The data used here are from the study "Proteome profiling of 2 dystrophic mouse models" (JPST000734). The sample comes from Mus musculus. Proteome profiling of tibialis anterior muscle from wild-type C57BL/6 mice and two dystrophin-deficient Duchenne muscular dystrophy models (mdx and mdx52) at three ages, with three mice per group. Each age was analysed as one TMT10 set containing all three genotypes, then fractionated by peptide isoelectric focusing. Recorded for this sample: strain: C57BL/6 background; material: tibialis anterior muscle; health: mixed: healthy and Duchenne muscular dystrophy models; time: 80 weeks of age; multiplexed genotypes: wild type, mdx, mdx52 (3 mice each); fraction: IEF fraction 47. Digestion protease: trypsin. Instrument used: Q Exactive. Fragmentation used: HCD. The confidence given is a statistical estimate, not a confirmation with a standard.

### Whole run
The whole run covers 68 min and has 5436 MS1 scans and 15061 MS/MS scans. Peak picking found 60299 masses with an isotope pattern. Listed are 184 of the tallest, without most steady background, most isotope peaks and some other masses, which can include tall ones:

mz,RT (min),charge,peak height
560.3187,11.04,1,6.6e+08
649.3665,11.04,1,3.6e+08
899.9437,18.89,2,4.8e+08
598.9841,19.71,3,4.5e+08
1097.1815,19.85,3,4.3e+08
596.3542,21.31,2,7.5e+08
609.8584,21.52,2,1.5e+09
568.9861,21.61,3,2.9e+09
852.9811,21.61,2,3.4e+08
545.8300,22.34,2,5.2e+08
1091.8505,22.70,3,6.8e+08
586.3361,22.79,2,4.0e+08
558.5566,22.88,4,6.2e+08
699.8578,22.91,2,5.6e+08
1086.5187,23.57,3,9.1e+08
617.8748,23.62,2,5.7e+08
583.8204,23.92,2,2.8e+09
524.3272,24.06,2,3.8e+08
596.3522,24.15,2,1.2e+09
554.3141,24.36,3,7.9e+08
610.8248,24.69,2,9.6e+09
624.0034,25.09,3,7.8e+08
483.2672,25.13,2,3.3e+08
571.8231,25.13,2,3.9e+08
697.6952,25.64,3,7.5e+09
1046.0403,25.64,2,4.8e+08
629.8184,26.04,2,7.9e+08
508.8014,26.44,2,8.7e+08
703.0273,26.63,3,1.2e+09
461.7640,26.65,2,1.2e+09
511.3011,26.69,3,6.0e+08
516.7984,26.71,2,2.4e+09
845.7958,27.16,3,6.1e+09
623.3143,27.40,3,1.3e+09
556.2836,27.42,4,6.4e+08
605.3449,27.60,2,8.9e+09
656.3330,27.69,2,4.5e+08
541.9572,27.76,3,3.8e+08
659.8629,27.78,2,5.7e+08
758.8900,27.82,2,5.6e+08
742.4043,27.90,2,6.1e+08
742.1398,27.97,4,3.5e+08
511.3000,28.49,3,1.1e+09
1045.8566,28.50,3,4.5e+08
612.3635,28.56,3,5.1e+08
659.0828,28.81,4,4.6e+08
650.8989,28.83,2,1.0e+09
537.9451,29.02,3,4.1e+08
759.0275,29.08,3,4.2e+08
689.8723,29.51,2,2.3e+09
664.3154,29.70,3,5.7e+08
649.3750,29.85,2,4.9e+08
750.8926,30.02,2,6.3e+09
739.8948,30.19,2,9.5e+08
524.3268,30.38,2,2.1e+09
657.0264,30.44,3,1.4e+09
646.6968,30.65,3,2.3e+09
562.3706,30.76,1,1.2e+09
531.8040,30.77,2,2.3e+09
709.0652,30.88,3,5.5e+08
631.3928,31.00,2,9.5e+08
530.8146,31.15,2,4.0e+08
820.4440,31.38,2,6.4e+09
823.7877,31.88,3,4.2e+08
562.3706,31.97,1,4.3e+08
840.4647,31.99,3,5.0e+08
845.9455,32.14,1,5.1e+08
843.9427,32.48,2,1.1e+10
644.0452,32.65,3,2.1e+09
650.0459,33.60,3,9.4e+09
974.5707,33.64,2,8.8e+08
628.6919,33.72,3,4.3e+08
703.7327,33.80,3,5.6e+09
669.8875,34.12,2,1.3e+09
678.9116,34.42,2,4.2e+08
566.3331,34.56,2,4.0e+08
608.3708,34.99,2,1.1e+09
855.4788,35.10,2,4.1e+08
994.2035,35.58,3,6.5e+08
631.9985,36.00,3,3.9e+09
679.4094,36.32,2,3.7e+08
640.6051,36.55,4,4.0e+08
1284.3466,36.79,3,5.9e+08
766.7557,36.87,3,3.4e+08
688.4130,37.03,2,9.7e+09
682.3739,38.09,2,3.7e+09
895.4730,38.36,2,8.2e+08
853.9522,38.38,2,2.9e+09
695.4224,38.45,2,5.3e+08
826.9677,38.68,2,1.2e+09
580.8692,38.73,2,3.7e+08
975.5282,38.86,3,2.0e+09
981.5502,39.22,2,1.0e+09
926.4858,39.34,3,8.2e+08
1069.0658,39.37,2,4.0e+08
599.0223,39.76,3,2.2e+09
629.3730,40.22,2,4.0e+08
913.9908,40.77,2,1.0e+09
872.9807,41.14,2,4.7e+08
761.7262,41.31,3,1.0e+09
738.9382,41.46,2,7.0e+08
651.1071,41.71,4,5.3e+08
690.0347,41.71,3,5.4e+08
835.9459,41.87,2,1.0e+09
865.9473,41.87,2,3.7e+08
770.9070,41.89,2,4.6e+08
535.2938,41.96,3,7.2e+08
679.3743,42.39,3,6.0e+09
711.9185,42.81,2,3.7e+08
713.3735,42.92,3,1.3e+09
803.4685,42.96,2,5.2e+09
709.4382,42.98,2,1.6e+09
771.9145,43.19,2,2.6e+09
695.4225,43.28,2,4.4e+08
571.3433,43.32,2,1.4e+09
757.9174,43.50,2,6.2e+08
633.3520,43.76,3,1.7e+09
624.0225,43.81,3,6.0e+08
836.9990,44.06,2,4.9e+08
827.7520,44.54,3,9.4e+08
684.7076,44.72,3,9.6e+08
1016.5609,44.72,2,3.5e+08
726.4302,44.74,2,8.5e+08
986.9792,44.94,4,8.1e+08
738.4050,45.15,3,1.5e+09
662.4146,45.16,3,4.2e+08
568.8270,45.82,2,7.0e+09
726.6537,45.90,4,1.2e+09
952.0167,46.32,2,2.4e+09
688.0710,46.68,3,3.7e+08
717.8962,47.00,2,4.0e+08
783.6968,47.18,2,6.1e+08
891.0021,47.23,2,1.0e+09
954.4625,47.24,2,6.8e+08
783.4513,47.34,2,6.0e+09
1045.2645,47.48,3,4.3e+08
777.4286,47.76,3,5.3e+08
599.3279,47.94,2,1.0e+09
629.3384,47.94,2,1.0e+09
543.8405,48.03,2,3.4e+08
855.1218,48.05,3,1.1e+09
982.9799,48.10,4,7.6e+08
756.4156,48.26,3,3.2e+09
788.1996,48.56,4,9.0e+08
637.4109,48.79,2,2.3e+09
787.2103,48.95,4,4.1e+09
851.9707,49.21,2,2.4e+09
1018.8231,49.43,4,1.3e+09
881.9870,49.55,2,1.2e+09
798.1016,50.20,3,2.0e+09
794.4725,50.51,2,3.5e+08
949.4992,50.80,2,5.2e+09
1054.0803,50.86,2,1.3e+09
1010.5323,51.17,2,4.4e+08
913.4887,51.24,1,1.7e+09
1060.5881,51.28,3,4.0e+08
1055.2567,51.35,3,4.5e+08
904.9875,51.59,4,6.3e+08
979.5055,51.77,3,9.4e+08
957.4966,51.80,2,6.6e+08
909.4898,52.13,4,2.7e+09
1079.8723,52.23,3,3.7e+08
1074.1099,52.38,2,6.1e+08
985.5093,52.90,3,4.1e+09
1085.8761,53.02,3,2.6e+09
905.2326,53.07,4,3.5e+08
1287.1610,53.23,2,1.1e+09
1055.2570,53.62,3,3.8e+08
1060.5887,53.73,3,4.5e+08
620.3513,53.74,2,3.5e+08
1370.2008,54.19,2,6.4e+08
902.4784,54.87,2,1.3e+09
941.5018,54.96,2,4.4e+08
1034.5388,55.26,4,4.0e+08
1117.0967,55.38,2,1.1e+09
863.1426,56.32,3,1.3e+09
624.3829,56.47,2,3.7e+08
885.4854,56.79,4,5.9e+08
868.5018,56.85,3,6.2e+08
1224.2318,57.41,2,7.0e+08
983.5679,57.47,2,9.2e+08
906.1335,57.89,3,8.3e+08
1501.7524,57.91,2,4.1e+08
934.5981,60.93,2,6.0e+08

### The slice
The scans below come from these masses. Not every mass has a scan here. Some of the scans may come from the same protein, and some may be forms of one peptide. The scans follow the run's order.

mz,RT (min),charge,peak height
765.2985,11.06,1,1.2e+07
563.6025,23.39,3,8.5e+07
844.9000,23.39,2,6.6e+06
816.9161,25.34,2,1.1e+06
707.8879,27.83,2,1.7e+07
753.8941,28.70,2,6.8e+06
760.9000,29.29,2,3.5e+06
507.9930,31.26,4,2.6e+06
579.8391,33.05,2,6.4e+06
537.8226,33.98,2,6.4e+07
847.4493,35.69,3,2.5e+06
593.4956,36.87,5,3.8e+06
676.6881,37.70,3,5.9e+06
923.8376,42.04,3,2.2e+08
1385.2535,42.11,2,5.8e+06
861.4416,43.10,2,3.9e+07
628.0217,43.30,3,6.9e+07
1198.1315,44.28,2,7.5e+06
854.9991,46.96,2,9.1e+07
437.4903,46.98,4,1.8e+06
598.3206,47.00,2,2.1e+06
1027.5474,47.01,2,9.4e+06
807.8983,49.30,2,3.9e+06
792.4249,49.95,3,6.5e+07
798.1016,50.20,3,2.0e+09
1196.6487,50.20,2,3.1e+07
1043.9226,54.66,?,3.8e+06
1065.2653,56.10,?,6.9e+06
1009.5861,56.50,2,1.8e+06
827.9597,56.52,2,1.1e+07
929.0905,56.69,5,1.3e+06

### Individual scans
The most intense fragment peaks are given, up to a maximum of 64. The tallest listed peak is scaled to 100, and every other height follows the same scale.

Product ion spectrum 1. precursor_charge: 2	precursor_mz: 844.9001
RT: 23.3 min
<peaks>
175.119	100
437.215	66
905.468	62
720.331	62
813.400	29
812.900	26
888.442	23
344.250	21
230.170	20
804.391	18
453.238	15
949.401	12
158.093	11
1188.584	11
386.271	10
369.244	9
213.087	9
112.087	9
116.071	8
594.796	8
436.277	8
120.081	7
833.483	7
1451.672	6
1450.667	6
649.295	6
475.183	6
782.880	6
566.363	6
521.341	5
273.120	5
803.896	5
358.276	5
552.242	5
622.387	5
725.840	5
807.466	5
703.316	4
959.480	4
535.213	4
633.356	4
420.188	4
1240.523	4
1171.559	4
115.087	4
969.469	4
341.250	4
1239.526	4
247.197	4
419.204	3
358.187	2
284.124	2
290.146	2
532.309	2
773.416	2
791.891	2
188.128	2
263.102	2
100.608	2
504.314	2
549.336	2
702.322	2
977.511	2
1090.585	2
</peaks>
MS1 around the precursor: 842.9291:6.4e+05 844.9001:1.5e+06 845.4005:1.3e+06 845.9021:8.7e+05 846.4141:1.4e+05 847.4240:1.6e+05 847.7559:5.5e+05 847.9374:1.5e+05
Fragment ions: y1 = 175.12, y3 = 437.22, b6-CH4SO = 905.47, y6 = 720.33, parent-CH4SO++ iso1 = 813.40, parent-CH4SO++ = 812.90, intact tag = 230.17, y1-NH3 = 158.09, b9-CH4SO = 1188.58, b1 = 386.27, internal-PD = 213.09, imm. R-NH3 = 112.09, imm. F = 120.08, y5 = 649.30, internal-PDFD = 475.18, a2 = 521.34, y2-NH3 = 273.12, a1 = 358.28, y4 = 552.24, a3 = 622.39, y4-NH3 = 535.21, b3-NH3 = 633.36, y3-NH3 = 420.19, y11-CH4SO iso1 = 1240.52, b6 = 969.47, y11-CH4SO = 1239.53, y3-H2O = 419.20, internal-DAP = 284.12, y2 = 290.15, b2-NH3 = 532.31, internal-DF = 263.10, b2 = 549.34, y6-H2O = 702.32
Potential peptides:
* [TMT6plex]-RYTM[Oxidation]GDAPDFDR | 0.99
From: Glutathione S-transferase Mu 1 (Gstm1, P10649)

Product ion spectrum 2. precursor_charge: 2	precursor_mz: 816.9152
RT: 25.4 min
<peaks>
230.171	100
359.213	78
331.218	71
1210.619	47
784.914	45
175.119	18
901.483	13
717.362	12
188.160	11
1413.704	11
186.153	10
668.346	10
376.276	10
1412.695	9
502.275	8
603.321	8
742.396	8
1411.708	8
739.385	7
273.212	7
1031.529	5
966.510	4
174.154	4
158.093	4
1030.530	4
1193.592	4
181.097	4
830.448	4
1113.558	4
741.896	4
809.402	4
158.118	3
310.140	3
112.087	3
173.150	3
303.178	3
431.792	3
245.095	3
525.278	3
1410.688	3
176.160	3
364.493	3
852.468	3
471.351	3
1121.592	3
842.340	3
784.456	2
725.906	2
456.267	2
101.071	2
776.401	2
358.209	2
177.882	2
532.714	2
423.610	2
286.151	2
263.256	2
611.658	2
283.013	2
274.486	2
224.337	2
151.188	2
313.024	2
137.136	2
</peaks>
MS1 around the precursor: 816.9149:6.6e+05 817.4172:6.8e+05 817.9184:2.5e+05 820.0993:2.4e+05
Fragment ions: intact tag = 230.17, b1 = 359.21, a1 = 331.22, y12-CH4SO = 1210.62, parent-CH4SO++ = 784.91, y1 = 175.12, y9 = 901.48, y7 = 717.36, b4-CH4SO = 668.35, y5 = 502.28, y6 = 603.32, b5-CH4SO = 739.39, y10 iso1 = 1031.53, b7-CH4SO = 966.51, y1-NH3 = 158.09, y10 = 1030.53, y8 = 830.45, y11-CH4SO = 1113.56, imm. R-NH3 = 112.09, y3 = 303.18, b6-CH4SO = 852.47, b2 = 456.27, imm. Q = 101.07, y3-NH3 = 286.15
Potential peptides:
* [TMT6plex]-EPM[Oxidation]EALNTAQGAR | 0.99
From: Transmembrane protein 65 (Tmem65, Q4VAE3)

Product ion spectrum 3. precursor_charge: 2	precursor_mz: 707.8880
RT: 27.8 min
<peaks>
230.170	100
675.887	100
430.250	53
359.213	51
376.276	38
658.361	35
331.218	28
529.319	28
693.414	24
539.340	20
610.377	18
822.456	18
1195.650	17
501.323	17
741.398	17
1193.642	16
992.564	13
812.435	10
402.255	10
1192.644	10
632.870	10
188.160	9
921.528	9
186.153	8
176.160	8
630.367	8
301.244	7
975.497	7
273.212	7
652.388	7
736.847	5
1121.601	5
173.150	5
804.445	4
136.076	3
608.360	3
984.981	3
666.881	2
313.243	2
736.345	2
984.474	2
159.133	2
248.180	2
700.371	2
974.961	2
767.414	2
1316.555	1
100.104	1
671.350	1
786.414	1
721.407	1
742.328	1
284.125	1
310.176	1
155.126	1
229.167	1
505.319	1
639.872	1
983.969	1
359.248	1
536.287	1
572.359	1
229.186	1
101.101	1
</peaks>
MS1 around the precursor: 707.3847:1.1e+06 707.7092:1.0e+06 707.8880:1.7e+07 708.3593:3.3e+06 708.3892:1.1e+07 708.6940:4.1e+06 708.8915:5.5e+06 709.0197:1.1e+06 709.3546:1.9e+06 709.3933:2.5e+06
Fragment ions: intact tag = 230.17, parent-CH4SO++ = 675.89, b2 = 430.25, b1 = 359.21, y1 = 376.28, b4 = 658.36, a1 = 331.22, b3 = 529.32, y4-CH4SO = 693.41, y2 = 539.34, y3 = 610.38, y5-CH4SO = 822.46, a3 = 501.32, b5-CH4SO = 741.40, y7-CH4SO = 992.56, b6-CH4SO = 812.44, a2 = 402.26, y6-CH4SO = 921.53, a4 = 630.37, b7-CH4SO = 975.50, imm. Y = 136.08, y1-NH3 = 359.25
Potential peptides:
* [TMT6plex]-EAVEM[Oxidation]AYK[TMT6plex] | 0.99
From: Ubiquitin carboxyl-terminal hydrolase 47 (Usp47, Q8BY87)

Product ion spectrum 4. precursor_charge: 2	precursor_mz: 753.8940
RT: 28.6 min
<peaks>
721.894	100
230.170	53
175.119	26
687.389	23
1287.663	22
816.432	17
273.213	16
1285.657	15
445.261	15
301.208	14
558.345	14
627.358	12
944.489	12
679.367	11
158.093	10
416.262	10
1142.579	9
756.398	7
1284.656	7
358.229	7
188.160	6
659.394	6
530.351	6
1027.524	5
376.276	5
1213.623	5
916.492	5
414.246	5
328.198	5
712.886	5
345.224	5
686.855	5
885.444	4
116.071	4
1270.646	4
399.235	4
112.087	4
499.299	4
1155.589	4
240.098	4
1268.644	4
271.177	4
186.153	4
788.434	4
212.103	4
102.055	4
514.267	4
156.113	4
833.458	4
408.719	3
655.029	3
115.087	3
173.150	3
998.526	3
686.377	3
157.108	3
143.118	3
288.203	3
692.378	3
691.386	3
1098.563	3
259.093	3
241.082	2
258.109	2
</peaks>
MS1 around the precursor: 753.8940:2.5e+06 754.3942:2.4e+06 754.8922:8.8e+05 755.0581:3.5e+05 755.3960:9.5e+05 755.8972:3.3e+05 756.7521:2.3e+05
Fragment ions: parent-CH4SO++ = 721.89, intact tag = 230.17, y1 = 175.12, b5 = 687.39, b6 = 816.43, a1 = 273.21, b3 = 445.26, b1 = 301.21, b4 = 558.35, y6-CH4SO = 627.36, b7 = 944.49, y1-NH3 = 158.09, y4 = 416.26, y11-CH4SO = 1142.58, y7-CH4SO = 756.40, b2 = 358.23, a5 = 659.39, a4 = 530.35, b8-CH4SO = 1027.52, a7 = 916.49, y3-NH3 = 328.20, y3 = 345.22, y8-CH4SO = 885.44, y4-NH3 = 399.24, imm. R-NH3 = 112.09, y5-CH4SO = 499.30, b10-CH4SO = 1155.59, y2-NH3 = 271.18, a6 = 788.43, imm. E = 102.06, y9-CH4SO = 998.53, y1-H2O = 157.11, y2 = 288.20, b9-CH4SO = 1098.56
Potential peptides:
* [TMT6plex]-AGSLEEQM[Oxidation]AGLR | 0.99
From: Alpha-actinin-3 (Actn3, O88990)

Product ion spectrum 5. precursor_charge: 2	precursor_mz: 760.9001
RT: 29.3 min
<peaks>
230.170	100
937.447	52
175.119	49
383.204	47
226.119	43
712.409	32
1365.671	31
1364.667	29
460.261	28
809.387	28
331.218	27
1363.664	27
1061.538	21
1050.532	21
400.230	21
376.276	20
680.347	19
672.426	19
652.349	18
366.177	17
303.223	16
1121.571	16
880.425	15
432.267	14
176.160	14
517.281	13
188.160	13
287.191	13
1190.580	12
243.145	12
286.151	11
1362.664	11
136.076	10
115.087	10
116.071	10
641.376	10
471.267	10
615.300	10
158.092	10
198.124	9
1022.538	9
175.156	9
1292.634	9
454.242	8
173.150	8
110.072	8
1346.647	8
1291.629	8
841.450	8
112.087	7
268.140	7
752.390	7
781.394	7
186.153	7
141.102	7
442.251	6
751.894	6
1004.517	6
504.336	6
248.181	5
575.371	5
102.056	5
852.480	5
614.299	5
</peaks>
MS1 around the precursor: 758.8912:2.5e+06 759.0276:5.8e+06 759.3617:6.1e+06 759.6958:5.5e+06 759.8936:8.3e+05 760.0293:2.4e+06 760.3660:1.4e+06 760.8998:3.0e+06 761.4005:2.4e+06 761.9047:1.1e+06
Fragment ions: intact tag = 230.17, b7 = 937.45, y1 = 175.12, y3-NH3 = 383.20, internal-PQ = 226.12, y7 = 712.41, b2 = 460.26, b5 = 809.39, b1 = 331.22, y10 = 1061.54, b8 = 1050.53, y3 = 400.23, b4 = 680.35, a4 = 652.35, a1 = 303.22, b9 = 1121.57, b6 = 880.43, a2 = 432.27, b3 = 517.28, y11 = 1190.58, y2-NH3 = 286.15, imm. Y = 136.08, y6 = 641.38, y4 = 471.27, y1-NH3 = 158.09, internal-PQ-CO = 198.12, a8 = 1022.54, y4-NH3 = 454.24, y8 = 841.45, imm. R-NH3 = 112.09, parent-NH3++ = 752.39, a5 = 781.39, b2-H2O = 442.25, parent-H2O++ = 751.89, y9 = 1004.52, imm. E = 102.06
Potential peptides:
* [TMT6plex]-TEGYEAGLAPQR | 0.99
From: Zinc finger protein ZPR1 (Zpr1, Q62384)

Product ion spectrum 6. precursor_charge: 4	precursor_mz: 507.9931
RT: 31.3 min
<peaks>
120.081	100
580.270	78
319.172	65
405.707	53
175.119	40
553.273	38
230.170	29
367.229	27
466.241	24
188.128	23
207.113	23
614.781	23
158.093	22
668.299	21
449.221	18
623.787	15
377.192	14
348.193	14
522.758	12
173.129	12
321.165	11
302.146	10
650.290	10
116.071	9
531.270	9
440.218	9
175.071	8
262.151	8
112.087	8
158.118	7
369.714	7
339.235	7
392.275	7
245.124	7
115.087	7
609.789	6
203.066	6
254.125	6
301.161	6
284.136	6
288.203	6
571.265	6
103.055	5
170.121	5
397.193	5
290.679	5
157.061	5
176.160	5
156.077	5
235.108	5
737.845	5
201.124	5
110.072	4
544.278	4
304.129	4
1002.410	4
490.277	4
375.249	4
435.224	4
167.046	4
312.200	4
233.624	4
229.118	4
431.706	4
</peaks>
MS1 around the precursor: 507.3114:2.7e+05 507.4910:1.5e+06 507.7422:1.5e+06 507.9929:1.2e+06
Fragment ions: imm. F = 120.08, b8++ = 580.27, y3 = 319.17, b5++ = 405.71, y1 = 175.12, y5 = 553.27, intact tag = 230.17, b1 = 367.23, y4 = 466.24, internal-SF-CO = 207.11, b9-H2O++ = 614.78, y1-NH3 = 158.09, y6 = 668.30, b6++ = 449.22, b9++ = 623.79, b4++ = 348.19, b7++ = 522.76, internal-SL-CO = 173.13, y3-NH3 = 302.15, y6-H2O = 650.29, b6-H2O++ = 440.22, internal-DS-CO = 175.07, y2 = 262.15, imm. R-NH3 = 112.09, a1 = 339.24, y2-NH3 = 245.12, internal-DS = 203.07, y3-H2O = 301.16, b8-H2O++ = 571.27, b5-NH3++ = 397.19, b3++ = 290.68, internal-SF = 235.11, b11++ = 737.85, internal-SL = 201.12, imm. H = 110.07, y4++ = 233.62, internal-LD = 229.12
Potential peptides:
* [TMT6plex]-HGRDDSFDSLDSFGSR at M+2 | 0.99
From: LIM and calponin homology domains-containing protein 1 (Limch1, Q3UH68)

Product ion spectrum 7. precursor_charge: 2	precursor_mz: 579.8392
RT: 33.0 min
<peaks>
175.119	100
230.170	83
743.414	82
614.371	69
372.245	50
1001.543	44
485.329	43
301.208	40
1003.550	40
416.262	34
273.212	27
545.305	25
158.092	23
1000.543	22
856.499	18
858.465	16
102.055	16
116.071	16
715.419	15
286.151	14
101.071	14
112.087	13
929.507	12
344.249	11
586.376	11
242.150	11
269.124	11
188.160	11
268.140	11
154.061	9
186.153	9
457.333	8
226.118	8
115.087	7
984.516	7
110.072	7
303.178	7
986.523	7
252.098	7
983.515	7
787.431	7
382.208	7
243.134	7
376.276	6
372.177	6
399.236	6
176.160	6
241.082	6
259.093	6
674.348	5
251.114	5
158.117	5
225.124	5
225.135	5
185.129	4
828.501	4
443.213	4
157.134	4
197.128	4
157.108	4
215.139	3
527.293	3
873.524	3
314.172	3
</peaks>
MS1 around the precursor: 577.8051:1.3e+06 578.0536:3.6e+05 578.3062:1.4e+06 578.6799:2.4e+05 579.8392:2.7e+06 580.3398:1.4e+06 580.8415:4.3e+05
Fragment ions: y1 = 175.12, intact tag = 230.17, b5 = 743.41, b4 = 614.37, b2 = 372.25, b3 = 485.33, b1 = 301.21, y3 = 416.26, a1 = 273.21, y4 = 545.31, y1-NH3 = 158.09, b6 = 856.50, y7 = 858.47, imm. E = 102.06, a5 = 715.42, y2-NH3 = 286.15, imm. Q = 101.07, imm. R-NH3 = 112.09, a2 = 344.25, a4 = 586.38, internal-LQ = 242.15, a3 = 457.33, y2 = 303.18, y6 = 787.43, internal-LE = 243.13, internal-LEE = 372.18, y3-NH3 = 399.24, internal-EE-H2O = 241.08, internal-EE = 259.09, y5 = 674.35, internal-LE-H2O = 225.12, internal-AL = 185.13, a6 = 828.50, internal-ALEE = 443.21, internal-AL-CO = 157.13, y1-H2O = 157.11, internal-LE-CO = 215.14, y4-H2O = 527.29, internal-ALE = 314.17
Potential peptides:
* [TMT6plex]-AALEELQR | 0.99
From: Partner and localizer of BRCA2 (Palb2, Q3U0P1) (or a close relative)

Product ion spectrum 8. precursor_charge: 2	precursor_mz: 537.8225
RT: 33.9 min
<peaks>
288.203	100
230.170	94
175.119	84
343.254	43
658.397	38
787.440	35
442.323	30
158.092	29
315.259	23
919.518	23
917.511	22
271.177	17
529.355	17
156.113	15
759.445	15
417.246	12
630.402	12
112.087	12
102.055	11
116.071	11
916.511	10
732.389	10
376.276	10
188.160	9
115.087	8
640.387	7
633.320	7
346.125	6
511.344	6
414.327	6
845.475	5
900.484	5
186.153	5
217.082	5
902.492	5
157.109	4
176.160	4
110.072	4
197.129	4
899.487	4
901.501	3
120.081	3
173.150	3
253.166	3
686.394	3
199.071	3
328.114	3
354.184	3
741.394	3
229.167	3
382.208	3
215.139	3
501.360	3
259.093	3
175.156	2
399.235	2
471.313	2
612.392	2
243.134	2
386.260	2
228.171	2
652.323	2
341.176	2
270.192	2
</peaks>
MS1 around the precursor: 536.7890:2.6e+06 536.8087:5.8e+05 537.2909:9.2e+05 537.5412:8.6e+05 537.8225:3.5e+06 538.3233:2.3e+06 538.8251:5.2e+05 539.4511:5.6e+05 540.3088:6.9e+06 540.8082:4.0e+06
Fragment ions: y2 = 288.20, intact tag = 230.17, y1 = 175.12, b1 = 343.25, b4 = 658.40, b5 = 787.44, b2 = 442.32, y1-NH3 = 158.09, a1 = 315.26, y2-NH3 = 271.18, b3 = 529.36, a5 = 759.45, y3 = 417.25, a4 = 630.40, imm. R-NH3 = 112.09, imm. E = 102.06, y6 = 732.39, b4-H2O = 640.39, y5 = 633.32, internal-SEE = 346.13, b3-H2O = 511.34, a2 = 414.33, internal-SE = 217.08, y1-H2O = 157.11, internal-SE-H2O = 199.07, internal-SEE-H2O = 328.11, internal-EL-CO = 215.14, a3 = 501.36, internal-EE = 259.09, y3-H2O = 399.24, internal-EL = 243.13, y2-H2O = 270.19
Potential peptides:
* [TMT6plex]-LVSEELR | 0.99
From: Alpha-protein kinase 3 (Alpk3, Q924C5)

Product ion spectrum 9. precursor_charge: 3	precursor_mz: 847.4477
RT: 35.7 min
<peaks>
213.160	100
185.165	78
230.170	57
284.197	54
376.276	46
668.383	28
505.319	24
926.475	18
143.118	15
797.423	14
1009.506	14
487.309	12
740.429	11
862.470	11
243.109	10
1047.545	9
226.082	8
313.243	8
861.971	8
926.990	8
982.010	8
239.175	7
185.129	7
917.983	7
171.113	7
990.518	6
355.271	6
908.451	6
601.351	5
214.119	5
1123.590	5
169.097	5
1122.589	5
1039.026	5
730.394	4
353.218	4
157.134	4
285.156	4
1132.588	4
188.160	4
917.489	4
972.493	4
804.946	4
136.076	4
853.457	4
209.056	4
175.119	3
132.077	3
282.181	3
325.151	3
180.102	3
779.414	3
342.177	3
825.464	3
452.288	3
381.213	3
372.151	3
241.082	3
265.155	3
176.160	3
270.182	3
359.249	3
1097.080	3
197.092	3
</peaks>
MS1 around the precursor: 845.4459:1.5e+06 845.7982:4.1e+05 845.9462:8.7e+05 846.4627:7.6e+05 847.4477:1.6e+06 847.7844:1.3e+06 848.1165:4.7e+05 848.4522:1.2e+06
Fragment ions: b2 = 213.16, a2 = 185.17, intact tag = 230.17, b3 = 284.20, y1 = 376.28, y3 = 668.38, y2 = 505.32, y5 = 926.48, internal-AV-CO = 143.12, y4 = 797.42, b15-H2O++ = 1009.51, y2-H2O = 487.31, internal-NQ = 243.11, internal-LA = 185.13, internal-AV = 171.11, y5-H2O = 908.45, internal-NEK[TMT6plex] = 601.35, internal-VN = 214.12, y7-CH4SO iso1 = 1123.59, y7-CH4SO = 1122.59, internal-ENEK[TMT6plex] = 730.39, internal-LA-CO = 157.13, internal-AVN = 285.16, imm. Y = 136.08, y4-H2O = 779.41, internal-VNQ = 342.18, internal-NQE = 372.15, y1-NH3 = 359.25
Potential peptides:
* VLAVNQENEK[TMT6plex]LM[Oxidation]EEYEK[TMT6plex] | 0.90
From: Alpha-actinin-3 (Actn3, O88990)

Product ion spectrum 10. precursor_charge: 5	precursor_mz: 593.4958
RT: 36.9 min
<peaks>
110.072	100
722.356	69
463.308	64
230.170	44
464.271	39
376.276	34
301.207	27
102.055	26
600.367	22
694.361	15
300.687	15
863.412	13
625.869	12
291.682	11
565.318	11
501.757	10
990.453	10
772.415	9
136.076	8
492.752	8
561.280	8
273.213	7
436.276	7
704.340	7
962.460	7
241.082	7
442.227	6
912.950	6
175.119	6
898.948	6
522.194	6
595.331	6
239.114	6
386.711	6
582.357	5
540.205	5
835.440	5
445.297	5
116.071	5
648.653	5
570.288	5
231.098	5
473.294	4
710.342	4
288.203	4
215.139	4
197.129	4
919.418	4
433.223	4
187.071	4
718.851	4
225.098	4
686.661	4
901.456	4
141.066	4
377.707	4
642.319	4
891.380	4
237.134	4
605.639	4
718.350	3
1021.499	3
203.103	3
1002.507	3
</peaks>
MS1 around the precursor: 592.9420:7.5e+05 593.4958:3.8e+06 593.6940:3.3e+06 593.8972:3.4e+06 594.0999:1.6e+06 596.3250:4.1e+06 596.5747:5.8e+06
Fragment ions: imm. H = 110.07, b4 = 722.36, y2 = 463.31, intact tag = 230.17, b2 = 464.27, y1 = 376.28, b1 = 301.21, imm. E = 102.06, y3 = 600.37, a4 = 694.36, y3++ = 300.69, b12++ = 863.41, y3-H2O++ = 291.68, a3 = 565.32, y7++ = 501.76, y5 = 772.42, imm. Y = 136.08, y7-H2O++ = 492.75, y8-H2O++ = 561.28, a1 = 273.21, a2 = 436.28, b4-H2O = 704.34, y6-H2O++ = 442.23, b13++ = 912.95, y13-NH3++ = 898.95, internal-HT = 239.11, y5++ = 386.71, y3-H2O = 582.36, b5 = 835.44, y2-H2O = 445.30, y8++ = 570.29, internal-TE = 231.10, y16+++ = 710.34, internal-ERF = 433.22, internal-AD = 187.07, b10++ iso1 = 718.85, internal-HS = 225.10, y15+++ = 686.66, y6 = 901.46, y5-H2O++ = 377.71, internal-VH = 237.13, b10++ = 718.35, b7 = 1021.50, internal-TE-CO = 203.10, y7 = 1002.51
Potential peptides:
* [TMT6plex]-AYEEIADEERFE[Methyl]VHTEGDHSK[TMT6plex] | 0.65
* [TMT6plex]-AYEEIADEE[Methyl]RFEVHTEGDHSK[TMT6plex] | 0.10
* [TMT6plex]-AYEEIADE[Methyl]ERFEVHTEGDHSK[TMT6plex] | 0.10
Too few site-determining ions to place the modification firmly.
From: Myomesin 2 (Myom2, Q14BI5)

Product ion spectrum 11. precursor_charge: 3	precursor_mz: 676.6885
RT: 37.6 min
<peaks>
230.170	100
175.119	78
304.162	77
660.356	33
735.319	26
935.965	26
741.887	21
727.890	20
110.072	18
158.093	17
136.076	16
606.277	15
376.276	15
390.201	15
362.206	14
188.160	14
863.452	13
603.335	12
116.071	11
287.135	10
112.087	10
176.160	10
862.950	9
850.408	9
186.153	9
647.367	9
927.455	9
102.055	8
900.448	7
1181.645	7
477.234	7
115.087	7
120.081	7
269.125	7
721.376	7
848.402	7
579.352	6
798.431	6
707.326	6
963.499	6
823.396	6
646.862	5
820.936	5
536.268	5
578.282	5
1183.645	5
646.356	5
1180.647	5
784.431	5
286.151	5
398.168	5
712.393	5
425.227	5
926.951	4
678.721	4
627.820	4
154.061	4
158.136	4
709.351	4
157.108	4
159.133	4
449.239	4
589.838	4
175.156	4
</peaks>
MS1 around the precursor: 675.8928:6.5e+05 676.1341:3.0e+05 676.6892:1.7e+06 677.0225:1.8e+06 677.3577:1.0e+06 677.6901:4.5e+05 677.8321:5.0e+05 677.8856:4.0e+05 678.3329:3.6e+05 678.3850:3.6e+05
Fragment ions: intact tag = 230.17, y1 = 175.12, y2 = 304.16, b7++ = 660.36, b4 = 735.32, b8++ = 741.89, y1-NH3 = 158.09, imm. Y = 136.08, b3 = 606.28, b1 = 390.20, a1 = 362.21, b10++ iso1 = 863.45, b6++ = 603.34, y2-NH3 = 287.14, imm. R-NH3 = 112.09, b10++ = 862.95, y8++ = 647.37, imm. E = 102.06, b2 = 477.23, b5 = 848.40, b9++ = 798.43, a4 = 707.33, y6 = 823.40, a3 = 578.28, y7 = 1180.65, y2-H2O = 286.15, y5 = 709.35, y1-H2O = 157.11, a2 = 449.24
Potential peptides:
* [TMT6plex]-C[Carbamidomethyl]SEEIK[TMT6plex]NYIEER | 0.99
From: Guanine nucleotide-binding protein G(I)/G(S)/G(O) subunit gamma-11 (Gng11, P61953)

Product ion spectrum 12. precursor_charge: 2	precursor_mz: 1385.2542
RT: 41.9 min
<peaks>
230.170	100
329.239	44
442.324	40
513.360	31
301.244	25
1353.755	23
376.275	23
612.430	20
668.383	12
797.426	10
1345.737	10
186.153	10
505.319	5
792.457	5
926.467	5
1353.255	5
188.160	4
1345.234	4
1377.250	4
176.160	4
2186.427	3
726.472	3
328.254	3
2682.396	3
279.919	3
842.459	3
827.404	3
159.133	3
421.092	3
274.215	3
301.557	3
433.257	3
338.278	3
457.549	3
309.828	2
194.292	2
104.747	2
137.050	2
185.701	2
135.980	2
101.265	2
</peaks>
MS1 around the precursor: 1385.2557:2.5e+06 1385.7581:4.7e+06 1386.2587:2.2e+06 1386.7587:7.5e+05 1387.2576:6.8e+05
Relative to scan 9, the neutral mass is about 229.17 Da heavier. Recurring here: scan 9's y1, y2, y3, y4 and y5. Shifted by that mass: that scan's b2 to 442.32, b3 to 513.36.
Fragment ions: intact tag = 230.17, b1 = 329.24, b2 = 442.32, b3 = 513.36, a1 = 301.24, y1 = 376.28, b4 = 612.43, y3 = 668.38, y4 = 797.43, y2 = 505.32, b10++ = 792.46, y5 = 926.47, parent-CH4SO++ = 1353.26, b5 = 726.47
Potential peptides:
* [TMT6plex]-VLAVNQENEK[TMT6plex]LM[Oxidation]EEYEK[TMT6plex] | 0.99
From: Alpha-actinin-3 (Actn3, O88990)

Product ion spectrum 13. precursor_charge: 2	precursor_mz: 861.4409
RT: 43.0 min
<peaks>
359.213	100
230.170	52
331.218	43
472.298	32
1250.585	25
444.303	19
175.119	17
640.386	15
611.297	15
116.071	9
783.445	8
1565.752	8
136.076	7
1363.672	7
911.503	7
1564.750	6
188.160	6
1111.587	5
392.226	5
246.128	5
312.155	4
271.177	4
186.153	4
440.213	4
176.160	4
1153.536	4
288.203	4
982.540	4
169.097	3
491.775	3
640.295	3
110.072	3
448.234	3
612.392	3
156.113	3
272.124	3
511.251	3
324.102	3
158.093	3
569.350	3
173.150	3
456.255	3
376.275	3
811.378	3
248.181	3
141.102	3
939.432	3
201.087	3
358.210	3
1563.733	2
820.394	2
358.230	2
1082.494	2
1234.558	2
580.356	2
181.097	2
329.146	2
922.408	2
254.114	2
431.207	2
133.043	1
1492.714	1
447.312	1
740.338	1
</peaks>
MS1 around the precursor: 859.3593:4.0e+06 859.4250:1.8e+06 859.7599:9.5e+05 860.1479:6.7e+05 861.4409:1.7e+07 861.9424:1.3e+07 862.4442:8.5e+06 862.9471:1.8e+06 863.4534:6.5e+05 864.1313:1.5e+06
Fragment ions: b1 = 359.21, intact tag = 230.17, a1 = 331.22, b2 = 472.30, y10 = 1250.59, a2 = 444.30, y1 = 175.12, b4 = 640.39, y4 = 611.30, b5 = 783.45, imm. Y = 136.08, y11 = 1363.67, b6 = 911.50, b8 = 1111.59, internal-PAE[Methyl] = 312.16, y2-NH3 = 271.18, internal-PAE[Methyl]Q = 440.21, y9 = 1153.54, y2 = 288.20, b7 = 982.54, internal-PA = 169.10, internal-PAE[Methyl]QAE = 640.30, y3 = 448.23, a4 = 612.39, internal-E[Methyl]Q = 272.12, internal-PAE[Methyl]QA = 511.25, internal-YC[Carbamidomethyl] = 324.10, y1-NH3 = 158.09, b3 = 569.35, y6 = 811.38, internal-PA-CO = 141.10, y7 = 939.43, internal-AE = 201.09, y8 = 1082.49, internal-QAE = 329.15, y7-NH3 = 922.41, internal-E[Methyl]Q-H2O = 254.11, y3-NH3 = 431.21, imm. C(cam) = 133.04, y5 = 740.34
Potential peptides:
* [TMT6plex]-ELPAE[Methyl]QAEYC[Carbamidomethyl]IR | 0.90
From: Alpha-actinin-3 (Actn3, O88990)

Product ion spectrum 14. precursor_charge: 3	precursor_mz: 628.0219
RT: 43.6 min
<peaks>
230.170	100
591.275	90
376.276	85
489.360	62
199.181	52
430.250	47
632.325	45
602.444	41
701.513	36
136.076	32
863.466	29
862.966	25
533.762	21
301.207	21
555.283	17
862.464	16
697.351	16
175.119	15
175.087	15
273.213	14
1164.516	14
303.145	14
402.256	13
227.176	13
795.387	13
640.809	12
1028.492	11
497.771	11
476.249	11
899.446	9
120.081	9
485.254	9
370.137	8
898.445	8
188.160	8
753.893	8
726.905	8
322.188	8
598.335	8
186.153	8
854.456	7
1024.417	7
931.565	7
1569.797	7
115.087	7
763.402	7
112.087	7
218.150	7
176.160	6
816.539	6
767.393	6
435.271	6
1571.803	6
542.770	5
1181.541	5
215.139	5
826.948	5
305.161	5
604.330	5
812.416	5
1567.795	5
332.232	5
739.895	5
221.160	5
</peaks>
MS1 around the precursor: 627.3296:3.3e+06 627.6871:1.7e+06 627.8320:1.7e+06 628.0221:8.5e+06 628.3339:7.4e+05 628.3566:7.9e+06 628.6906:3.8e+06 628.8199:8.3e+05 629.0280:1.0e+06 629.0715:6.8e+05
Fragment ions: intact tag = 230.17, b7++ = 591.28, y1 = 376.28, y2 = 489.36, internal-LL-CO = 199.18, b2 = 430.25, b3 = 632.33, y3 = 602.44, y4 = 701.51, imm. Y = 136.08, b6++ = 533.76, b1 = 301.21, b9++ = 697.35, a1 = 273.21, b7-NH3 = 1164.52, a2 = 402.26, internal-LL = 227.18, b4 = 795.39, b8++ = 640.81, b5++ = 476.25, b10++ = 753.89, y9++ = 726.91, y6 = 931.57, imm. R-NH3 = 112.09, y5 = 816.54, a4 = 767.39, b7 = 1181.54, a3 = 604.33
Potential peptides:
* [TMT6plex]-AEW[Oxidation]YRDDVLLK[TMT6plex] | 0.90
From: Myomesin 2 (Myom2, Q14BI5)

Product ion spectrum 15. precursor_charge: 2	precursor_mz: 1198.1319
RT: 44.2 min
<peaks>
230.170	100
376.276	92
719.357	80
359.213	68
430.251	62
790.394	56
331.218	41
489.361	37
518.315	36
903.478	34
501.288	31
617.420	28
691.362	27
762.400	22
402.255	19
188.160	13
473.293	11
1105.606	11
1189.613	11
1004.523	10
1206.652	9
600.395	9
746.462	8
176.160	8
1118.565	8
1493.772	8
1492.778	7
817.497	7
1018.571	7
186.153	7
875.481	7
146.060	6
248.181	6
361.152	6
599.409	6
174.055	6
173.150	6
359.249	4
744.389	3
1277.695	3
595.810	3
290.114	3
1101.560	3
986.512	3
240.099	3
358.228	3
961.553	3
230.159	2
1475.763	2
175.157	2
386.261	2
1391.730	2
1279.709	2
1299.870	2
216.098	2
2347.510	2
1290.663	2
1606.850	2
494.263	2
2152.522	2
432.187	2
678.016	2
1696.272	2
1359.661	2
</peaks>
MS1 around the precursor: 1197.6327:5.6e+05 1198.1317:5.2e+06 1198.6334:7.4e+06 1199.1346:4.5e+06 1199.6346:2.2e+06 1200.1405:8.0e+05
Fragment ions: intact tag = 230.17, y1 = 376.28, b4 = 719.36, b1 = 359.21, b2 = 430.25, b5 = 790.39, a1 = 331.22, y2 = 489.36, b6 = 903.48, b3 = 501.29, y3 = 617.42, a4 = 691.36, a5 = 762.40, a2 = 402.26, a3 = 473.29, y9 = 1105.61, b9 = 1189.61, b7 = 1004.52, y10 = 1206.65, y3-NH3 = 600.40, y4 = 746.46, b8 = 1118.57, y13 iso1 = 1493.77, y13 = 1492.78, y5 = 817.50, y8 = 1018.57, a6 = 875.48, internal-AAW[Dioxidation] = 361.15, y3-H2O = 599.41, y1-NH3 = 359.25, y11 = 1277.70, internal-AW[Dioxidation] = 290.11, b7-H2O = 986.51, y7 = 961.55, y13-NH3 = 1475.76, y12 = 1391.73, internal-TN = 216.10, b10 = 1290.66, internal-AAW[Dioxidation]A = 432.19
Potential peptides:
* [TMT6plex]-EAAW[Dioxidation]AITNATSGGSAEQIK[TMT6plex] | 0.90
From: Importin subunit alpha-5 (Kpna1, Q60960)

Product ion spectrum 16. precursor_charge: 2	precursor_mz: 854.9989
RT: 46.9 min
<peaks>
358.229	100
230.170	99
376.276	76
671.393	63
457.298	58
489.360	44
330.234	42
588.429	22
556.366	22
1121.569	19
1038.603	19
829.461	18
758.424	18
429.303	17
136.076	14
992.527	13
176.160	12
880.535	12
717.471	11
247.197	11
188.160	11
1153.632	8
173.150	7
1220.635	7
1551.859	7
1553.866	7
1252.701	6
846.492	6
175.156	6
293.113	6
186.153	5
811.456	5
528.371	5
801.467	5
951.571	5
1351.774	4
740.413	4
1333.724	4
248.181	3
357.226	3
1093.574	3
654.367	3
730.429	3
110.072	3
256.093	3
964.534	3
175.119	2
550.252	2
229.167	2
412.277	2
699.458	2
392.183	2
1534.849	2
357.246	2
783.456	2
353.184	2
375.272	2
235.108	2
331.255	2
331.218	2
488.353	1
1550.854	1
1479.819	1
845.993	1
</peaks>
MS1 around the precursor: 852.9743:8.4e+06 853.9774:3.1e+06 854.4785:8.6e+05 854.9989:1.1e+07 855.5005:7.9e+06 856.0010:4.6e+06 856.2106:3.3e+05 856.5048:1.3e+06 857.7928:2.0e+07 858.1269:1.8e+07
Fragment ions: b1 = 358.23, intact tag = 230.17, y1 = 376.28, b4 = 671.39, b2 = 457.30, y2 = 489.36, a1 = 330.23, y3 = 588.43, b3 = 556.37, b8 = 1121.57, y7 = 1038.60, b6 = 829.46, b5 = 758.42, a2 = 429.30, imm. Y = 136.08, b7 = 992.53, y5 = 880.54, y4 = 717.47, y8 = 1153.63, b9 = 1220.64, y9 = 1252.70, parent-NH3++ = 846.49, internal-YE = 293.11, b6-H2O = 811.46, a3 = 528.37, a6 = 801.47, y6 = 951.57, y10 = 1351.77, b5-H2O = 740.41, b10 = 1333.72, a8 = 1093.57, b4-NH3 = 654.37, a5 = 730.43, a7 = 964.53, y4-H2O = 699.46, internal-YEV = 392.18, internal-AY = 235.11, parent-H2O++ = 845.99
Potential peptides:
* [TMT6plex]-QVVDSAYEVIK[TMT6plex] | 0.99
From: L-lactate dehydrogenase A chain (Ldha, P06151)

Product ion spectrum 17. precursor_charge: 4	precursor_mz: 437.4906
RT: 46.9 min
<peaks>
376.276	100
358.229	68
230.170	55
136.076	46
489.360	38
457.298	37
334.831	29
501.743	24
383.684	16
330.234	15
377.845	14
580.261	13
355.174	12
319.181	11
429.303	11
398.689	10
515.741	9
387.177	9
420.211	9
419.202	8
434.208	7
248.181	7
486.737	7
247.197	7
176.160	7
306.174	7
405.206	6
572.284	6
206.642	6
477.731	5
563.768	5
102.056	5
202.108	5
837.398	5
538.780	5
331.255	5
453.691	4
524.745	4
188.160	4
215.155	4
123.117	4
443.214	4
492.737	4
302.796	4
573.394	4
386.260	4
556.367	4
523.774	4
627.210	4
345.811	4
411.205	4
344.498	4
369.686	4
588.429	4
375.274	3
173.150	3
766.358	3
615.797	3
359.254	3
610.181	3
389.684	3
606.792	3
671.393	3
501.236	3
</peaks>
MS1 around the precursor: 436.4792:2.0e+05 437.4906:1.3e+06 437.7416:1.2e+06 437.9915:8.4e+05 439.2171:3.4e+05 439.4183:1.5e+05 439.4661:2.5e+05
Fragment ions: no ion series assigned
Potential peptides: no peptide assigned

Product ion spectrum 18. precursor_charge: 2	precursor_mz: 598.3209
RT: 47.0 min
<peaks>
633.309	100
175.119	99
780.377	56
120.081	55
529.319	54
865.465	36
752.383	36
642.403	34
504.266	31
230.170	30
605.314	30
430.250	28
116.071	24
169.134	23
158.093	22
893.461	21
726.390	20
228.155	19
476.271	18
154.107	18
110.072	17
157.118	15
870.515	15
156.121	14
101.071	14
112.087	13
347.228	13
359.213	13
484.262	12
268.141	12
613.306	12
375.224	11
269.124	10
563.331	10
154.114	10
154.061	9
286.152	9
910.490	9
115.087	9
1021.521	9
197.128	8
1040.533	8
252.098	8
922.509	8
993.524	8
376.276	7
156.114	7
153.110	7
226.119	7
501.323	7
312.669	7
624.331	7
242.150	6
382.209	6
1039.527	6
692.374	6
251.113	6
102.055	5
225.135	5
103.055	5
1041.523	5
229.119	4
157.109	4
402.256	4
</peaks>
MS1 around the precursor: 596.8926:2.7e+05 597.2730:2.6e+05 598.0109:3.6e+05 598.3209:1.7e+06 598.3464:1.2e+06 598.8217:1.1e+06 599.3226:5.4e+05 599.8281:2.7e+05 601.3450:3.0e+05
Fragment ions: b3 = 633.31, y1 = 175.12, b4 = 780.38, imm. F = 120.08, a5 = 865.47, a4 = 752.38, b2 = 504.27, intact tag = 230.17, a3 = 605.31, y1-NH3 = 158.09, b5 = 893.46, a2 = 476.27, imm. Q = 101.07, imm. R-NH3 = 112.09, y4 = 563.33, y2-NH3 = 286.15, b6 = 1021.52, a6 = 993.52, internal-LQ = 242.15, y5 = 692.37, imm. E = 102.06, y1-H2O = 157.11
Potential peptides:
* [TMT6plex]-ME[Methyl]EFLQR | 0.75
From: Protein prune homolog 2 (Prune2, Q52KR3), if the peptide is right

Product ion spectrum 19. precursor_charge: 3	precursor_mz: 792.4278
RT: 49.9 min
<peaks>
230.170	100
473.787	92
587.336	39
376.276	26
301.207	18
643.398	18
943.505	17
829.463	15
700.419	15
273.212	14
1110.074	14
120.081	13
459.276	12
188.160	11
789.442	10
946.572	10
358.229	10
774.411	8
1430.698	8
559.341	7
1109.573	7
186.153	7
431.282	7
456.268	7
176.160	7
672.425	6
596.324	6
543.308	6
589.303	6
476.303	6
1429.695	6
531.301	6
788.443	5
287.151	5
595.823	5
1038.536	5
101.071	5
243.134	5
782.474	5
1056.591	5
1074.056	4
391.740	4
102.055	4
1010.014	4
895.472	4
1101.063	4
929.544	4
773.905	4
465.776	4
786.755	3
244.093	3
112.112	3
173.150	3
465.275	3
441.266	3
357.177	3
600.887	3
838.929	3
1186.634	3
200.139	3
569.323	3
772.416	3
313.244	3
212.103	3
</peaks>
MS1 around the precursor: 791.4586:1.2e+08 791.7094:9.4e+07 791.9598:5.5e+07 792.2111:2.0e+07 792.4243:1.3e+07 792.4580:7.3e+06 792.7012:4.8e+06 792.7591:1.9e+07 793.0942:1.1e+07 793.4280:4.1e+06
Fragment ions: intact tag = 230.17, y6++ = 473.79, b4 = 587.34, y1 = 376.28, b1 = 301.21, y4 = 643.40, b7 = 943.51, b6 = 829.46, b5 = 700.42, a1 = 273.21, imm. F = 120.08, b3 = 459.28, y6 = 946.57, b2 = 358.23, b11 iso1 = 1430.70, a4 = 559.34, a3 = 431.28, a5 = 672.43, y8++ iso1 = 596.32, b11 = 1429.70, y7++ = 531.30, y8++ = 595.82, imm. Q = 101.07, internal-IE = 243.13, y5-NH3 = 782.47, b8 = 1056.59, y5-NH3++ = 391.74, imm. E = 102.06, y6-NH3 = 929.54, y11++ = 773.91, y6-NH3++ iso1 = 465.78, parent-NH3+++ = 786.76, internal-EN = 244.09, y6-NH3++ = 465.28, b3-H2O = 441.27, internal-IEN = 357.18, b4-H2O = 569.32
Potential peptides:
* [TMT6plex]-AGTQIENIEEDFRN[Ammonia-loss]GLK[TMT6plex] | 0.70
From: Alpha-actinin-3 (Actn3, O88990) (or a close relative), if the peptide is right

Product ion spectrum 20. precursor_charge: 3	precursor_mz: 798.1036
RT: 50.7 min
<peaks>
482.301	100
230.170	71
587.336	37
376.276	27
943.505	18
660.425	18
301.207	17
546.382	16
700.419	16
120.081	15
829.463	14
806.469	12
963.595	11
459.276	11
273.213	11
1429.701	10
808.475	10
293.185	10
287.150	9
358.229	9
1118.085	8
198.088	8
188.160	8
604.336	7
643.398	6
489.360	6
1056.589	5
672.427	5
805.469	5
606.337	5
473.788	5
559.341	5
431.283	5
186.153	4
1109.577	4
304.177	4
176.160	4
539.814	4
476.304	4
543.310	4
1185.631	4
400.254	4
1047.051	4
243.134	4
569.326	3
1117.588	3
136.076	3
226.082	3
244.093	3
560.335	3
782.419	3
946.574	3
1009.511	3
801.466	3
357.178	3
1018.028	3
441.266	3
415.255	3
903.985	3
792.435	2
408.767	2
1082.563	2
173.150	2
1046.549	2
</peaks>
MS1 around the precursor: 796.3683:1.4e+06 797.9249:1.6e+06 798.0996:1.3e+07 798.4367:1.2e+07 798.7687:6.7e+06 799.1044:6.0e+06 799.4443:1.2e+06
Fragment ions: y6++ = 482.30, intact tag = 230.17, b4 = 587.34, y1 = 376.28, b7 = 943.51, y4 = 660.43, b1 = 301.21, y3 = 546.38, b5 = 700.42, imm. F = 120.08, b6 = 829.46, y6 = 963.60, b3 = 459.28, a1 = 273.21, b11 = 1429.70, b2 = 358.23, y8++ = 604.34, y4-NH3 = 643.40, y2 = 489.36, b8 = 1056.59, a5 = 672.43, y6-NH3++ = 473.79, a4 = 559.34, a3 = 431.28, internal-FR = 304.18, y7++ = 539.81, b9 = 1185.63, y5-NH3++ = 400.25, y16++ iso1 = 1047.05, internal-IE = 243.13, b4-H2O = 569.33, internal-EN-H2O = 226.08, internal-EN = 244.09, y11++ = 782.42, y6-NH3 = 946.57, a6 = 801.47, internal-IEN = 357.18, y15++ = 1018.03, b3-H2O = 441.27, y5++ = 408.77, y16++ = 1046.55
Potential peptides:
* [TMT6plex]-AGTQIENIEEDFRNGLK[TMT6plex] | 0.99
From: Alpha-actinin-3 (Actn3, O88990) (or a close relative)

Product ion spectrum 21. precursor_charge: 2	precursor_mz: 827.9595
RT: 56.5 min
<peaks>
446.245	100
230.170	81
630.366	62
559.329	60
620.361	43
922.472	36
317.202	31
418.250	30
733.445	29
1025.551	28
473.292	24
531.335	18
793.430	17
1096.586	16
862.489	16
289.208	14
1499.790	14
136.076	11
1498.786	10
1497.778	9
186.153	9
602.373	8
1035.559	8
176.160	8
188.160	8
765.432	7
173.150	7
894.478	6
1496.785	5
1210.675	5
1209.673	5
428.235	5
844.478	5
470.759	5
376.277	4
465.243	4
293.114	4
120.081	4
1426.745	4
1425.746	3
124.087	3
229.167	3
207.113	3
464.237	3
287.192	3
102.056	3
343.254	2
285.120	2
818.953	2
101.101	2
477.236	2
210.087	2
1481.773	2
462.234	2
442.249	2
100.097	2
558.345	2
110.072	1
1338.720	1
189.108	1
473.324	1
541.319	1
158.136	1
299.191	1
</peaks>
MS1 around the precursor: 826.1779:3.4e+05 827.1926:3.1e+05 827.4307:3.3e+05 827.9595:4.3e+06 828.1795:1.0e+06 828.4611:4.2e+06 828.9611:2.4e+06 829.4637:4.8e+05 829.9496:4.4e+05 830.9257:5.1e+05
Fragment ions: b2 = 446.25, intact tag = 230.17, b4 = 630.37, b3 = 559.33, y3 = 620.36, b6 = 922.47, b1 = 317.20, a2 = 418.25, y4 = 733.45, y6 = 1025.55, y2 = 473.29, a3 = 531.34, b5 = 793.43, y7 = 1096.59, y5 = 862.49, a1 = 289.21, imm. Y = 136.08, a4 = 602.37, b7 = 1035.56, a5 = 765.43, a6 = 894.48, y8 iso1 = 1210.68, y8 = 1209.67, b2-H2O = 428.24, y5-H2O = 844.48, y1 = 376.28, internal-YE = 293.11, imm. F = 120.08, imm. E = 102.06, parent-H2O++ = 818.95, internal-ELAY = 477.24, y9 = 1338.72, b3-H2O = 541.32
Potential peptides:
* [TMT6plex]-SELAYEIFD[Dehydrated]K[TMT6plex] | 0.90
From: Myomesin 2 (Myom2, Q14BI5)

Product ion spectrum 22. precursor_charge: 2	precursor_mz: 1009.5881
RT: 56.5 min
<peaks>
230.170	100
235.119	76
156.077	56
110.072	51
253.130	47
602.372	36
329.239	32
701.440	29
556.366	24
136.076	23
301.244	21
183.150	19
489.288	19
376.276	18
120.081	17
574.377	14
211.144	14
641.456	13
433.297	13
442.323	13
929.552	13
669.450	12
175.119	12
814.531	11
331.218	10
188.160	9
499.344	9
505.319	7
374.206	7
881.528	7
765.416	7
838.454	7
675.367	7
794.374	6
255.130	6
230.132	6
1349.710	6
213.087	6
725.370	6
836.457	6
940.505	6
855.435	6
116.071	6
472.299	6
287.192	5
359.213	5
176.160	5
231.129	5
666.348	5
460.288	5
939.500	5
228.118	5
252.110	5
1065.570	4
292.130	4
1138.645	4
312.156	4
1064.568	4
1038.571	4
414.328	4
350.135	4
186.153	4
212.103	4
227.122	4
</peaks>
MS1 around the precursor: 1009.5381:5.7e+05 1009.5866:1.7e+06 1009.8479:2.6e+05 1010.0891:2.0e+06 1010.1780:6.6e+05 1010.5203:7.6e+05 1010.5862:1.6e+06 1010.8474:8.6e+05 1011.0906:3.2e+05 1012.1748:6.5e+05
Fragment ions: intact tag = 230.17, b1 = 329.24, b4 = 556.37, a1 = 301.24, y1 = 376.28, a5 = 641.46, y2 = 433.30, b2 = 442.32, b5 = 669.45, b3 = 499.34, b7 = 881.53, y5 = 838.45, y10++ = 675.37, y10 = 1349.71, y4 = 725.37, y14-H2O++ = 836.46, y6 iso1 = 940.51, y6 = 939.50, internal-PDV = 312.16, y7 = 1038.57, a2 = 414.33
Potential peptides:
* [TMT6plex]-VIGGLPDVVTIM[Dioxidation]EGK[TMT6plex] | 0.90
From: Myomesin 2 (Myom2, Q14BI5)

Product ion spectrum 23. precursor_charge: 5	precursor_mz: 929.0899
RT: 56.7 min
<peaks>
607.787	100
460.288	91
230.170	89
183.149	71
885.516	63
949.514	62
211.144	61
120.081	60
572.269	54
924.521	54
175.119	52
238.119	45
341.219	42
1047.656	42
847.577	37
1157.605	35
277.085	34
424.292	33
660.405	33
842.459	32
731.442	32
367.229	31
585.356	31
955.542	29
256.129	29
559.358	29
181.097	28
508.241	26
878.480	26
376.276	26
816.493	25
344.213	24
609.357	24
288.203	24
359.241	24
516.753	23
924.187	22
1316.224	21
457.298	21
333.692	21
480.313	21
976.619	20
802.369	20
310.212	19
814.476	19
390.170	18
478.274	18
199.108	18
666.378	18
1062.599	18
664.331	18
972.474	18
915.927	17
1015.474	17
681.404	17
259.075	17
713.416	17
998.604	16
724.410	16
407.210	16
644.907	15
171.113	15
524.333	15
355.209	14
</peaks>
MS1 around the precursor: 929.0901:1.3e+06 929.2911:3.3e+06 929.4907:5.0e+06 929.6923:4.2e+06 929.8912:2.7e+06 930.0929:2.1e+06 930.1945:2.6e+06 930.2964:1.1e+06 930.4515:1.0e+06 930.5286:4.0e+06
Fragment ions: no ion series assigned
Potential peptides: unidentified

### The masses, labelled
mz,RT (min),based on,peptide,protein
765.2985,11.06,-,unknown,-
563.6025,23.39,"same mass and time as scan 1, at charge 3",[TMT6plex]-RYTM[Oxidation]GDAPDFDR,Gstm1
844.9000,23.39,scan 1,[TMT6plex]-RYTM[Oxidation]GDAPDFDR,Gstm1
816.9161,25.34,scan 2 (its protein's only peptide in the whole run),[TMT6plex]-EPM[Oxidation]EALNTAQGAR,Tmem65 (rests on one peptide)
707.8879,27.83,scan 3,[TMT6plex]-EAVEM[Oxidation]AYK[TMT6plex],Usp47
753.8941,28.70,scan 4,[TMT6plex]-AGSLEEQM[Oxidation]AGLR,Actn3
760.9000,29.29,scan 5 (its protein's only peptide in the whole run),[TMT6plex]-TEGYEAGLAPQR,Zpr1 (rests on one peptide)
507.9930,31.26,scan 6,[TMT6plex]-HGRDDSFDSLDSFGSR at M+2,Limch1
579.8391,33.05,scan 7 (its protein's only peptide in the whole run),[TMT6plex]-AALEELQR,Palb2 (or a close relative) (rests on one peptide)
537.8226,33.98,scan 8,[TMT6plex]-LVSEELR,Alpk3
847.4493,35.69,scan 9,VLAVNQENEK[TMT6plex]LM[Oxidation]EEYEK[TMT6plex],Actn3
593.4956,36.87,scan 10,[TMT6plex]-AYEEIADEERFE[Methyl]VHTEGDHSK[TMT6plex] (site uncertain),Myom2
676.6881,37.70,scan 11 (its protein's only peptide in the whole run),[TMT6plex]-C[Carbamidomethyl]SEEIK[TMT6plex]NYIEER,Gng11 (rests on one peptide)
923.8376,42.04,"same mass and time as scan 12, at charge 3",[TMT6plex]-VLAVNQENEK[TMT6plex]LM[Oxidation]EEYEK[TMT6plex],Actn3
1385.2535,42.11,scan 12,[TMT6plex]-VLAVNQENEK[TMT6plex]LM[Oxidation]EEYEK[TMT6plex],Actn3
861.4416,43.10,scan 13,[TMT6plex]-ELPAE[Methyl]QAEYC[Carbamidomethyl]IR,Actn3
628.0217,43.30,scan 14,[TMT6plex]-AEW[Oxidation]YRDDVLLK[TMT6plex],Myom2
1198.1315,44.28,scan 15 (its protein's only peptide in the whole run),[TMT6plex]-EAAW[Dioxidation]AITNATSGGSAEQIK[TMT6plex],Kpna1 (rests on one peptide)
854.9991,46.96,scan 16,[TMT6plex]-QVVDSAYEVIK[TMT6plex],Ldha
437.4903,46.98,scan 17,unknown,-
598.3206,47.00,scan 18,[TMT6plex]-ME[Methyl]EFLQR (uncertain),"Prune2, if the peptide is right"
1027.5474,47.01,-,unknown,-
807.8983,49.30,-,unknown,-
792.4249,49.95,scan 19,[TMT6plex]-AGTQIENIEEDFRN[Ammonia-loss]GLK[TMT6plex] (uncertain),"Actn3 (or a close relative), if the peptide is right"
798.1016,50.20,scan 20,[TMT6plex]-AGTQIENIEEDFRNGLK[TMT6plex],Actn3 (or a close relative)
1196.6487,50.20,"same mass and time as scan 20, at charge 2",[TMT6plex]-AGTQIENIEEDFRNGLK[TMT6plex],Actn3 (or a close relative)
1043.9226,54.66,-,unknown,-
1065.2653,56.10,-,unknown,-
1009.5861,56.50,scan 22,[TMT6plex]-VIGGLPDVVTIM[Dioxidation]EGK[TMT6plex],Myom2
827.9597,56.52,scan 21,[TMT6plex]-SELAYEIFD[Dehydrated]K[TMT6plex],Myom2
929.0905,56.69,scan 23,unknown,-

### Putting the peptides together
- Scans 4, 9, 12, 13 and 20: 4 peptides of Alpha-actinin-3 (Actn3, O88990). These scans cover residues 61-77, 278-294, 674-685 and 859-870 of its 900 residues. 1 of the peptides could also come from a close relative. Scan 19 may belong here too.
- Scans 10, 14, 21 and 22: 4 peptides of Myomesin 2 (Myom2, Q14BI5). These scans cover residues 314-324, 946-966, 1020-1029 and 1346-1360 of its 1463 residues.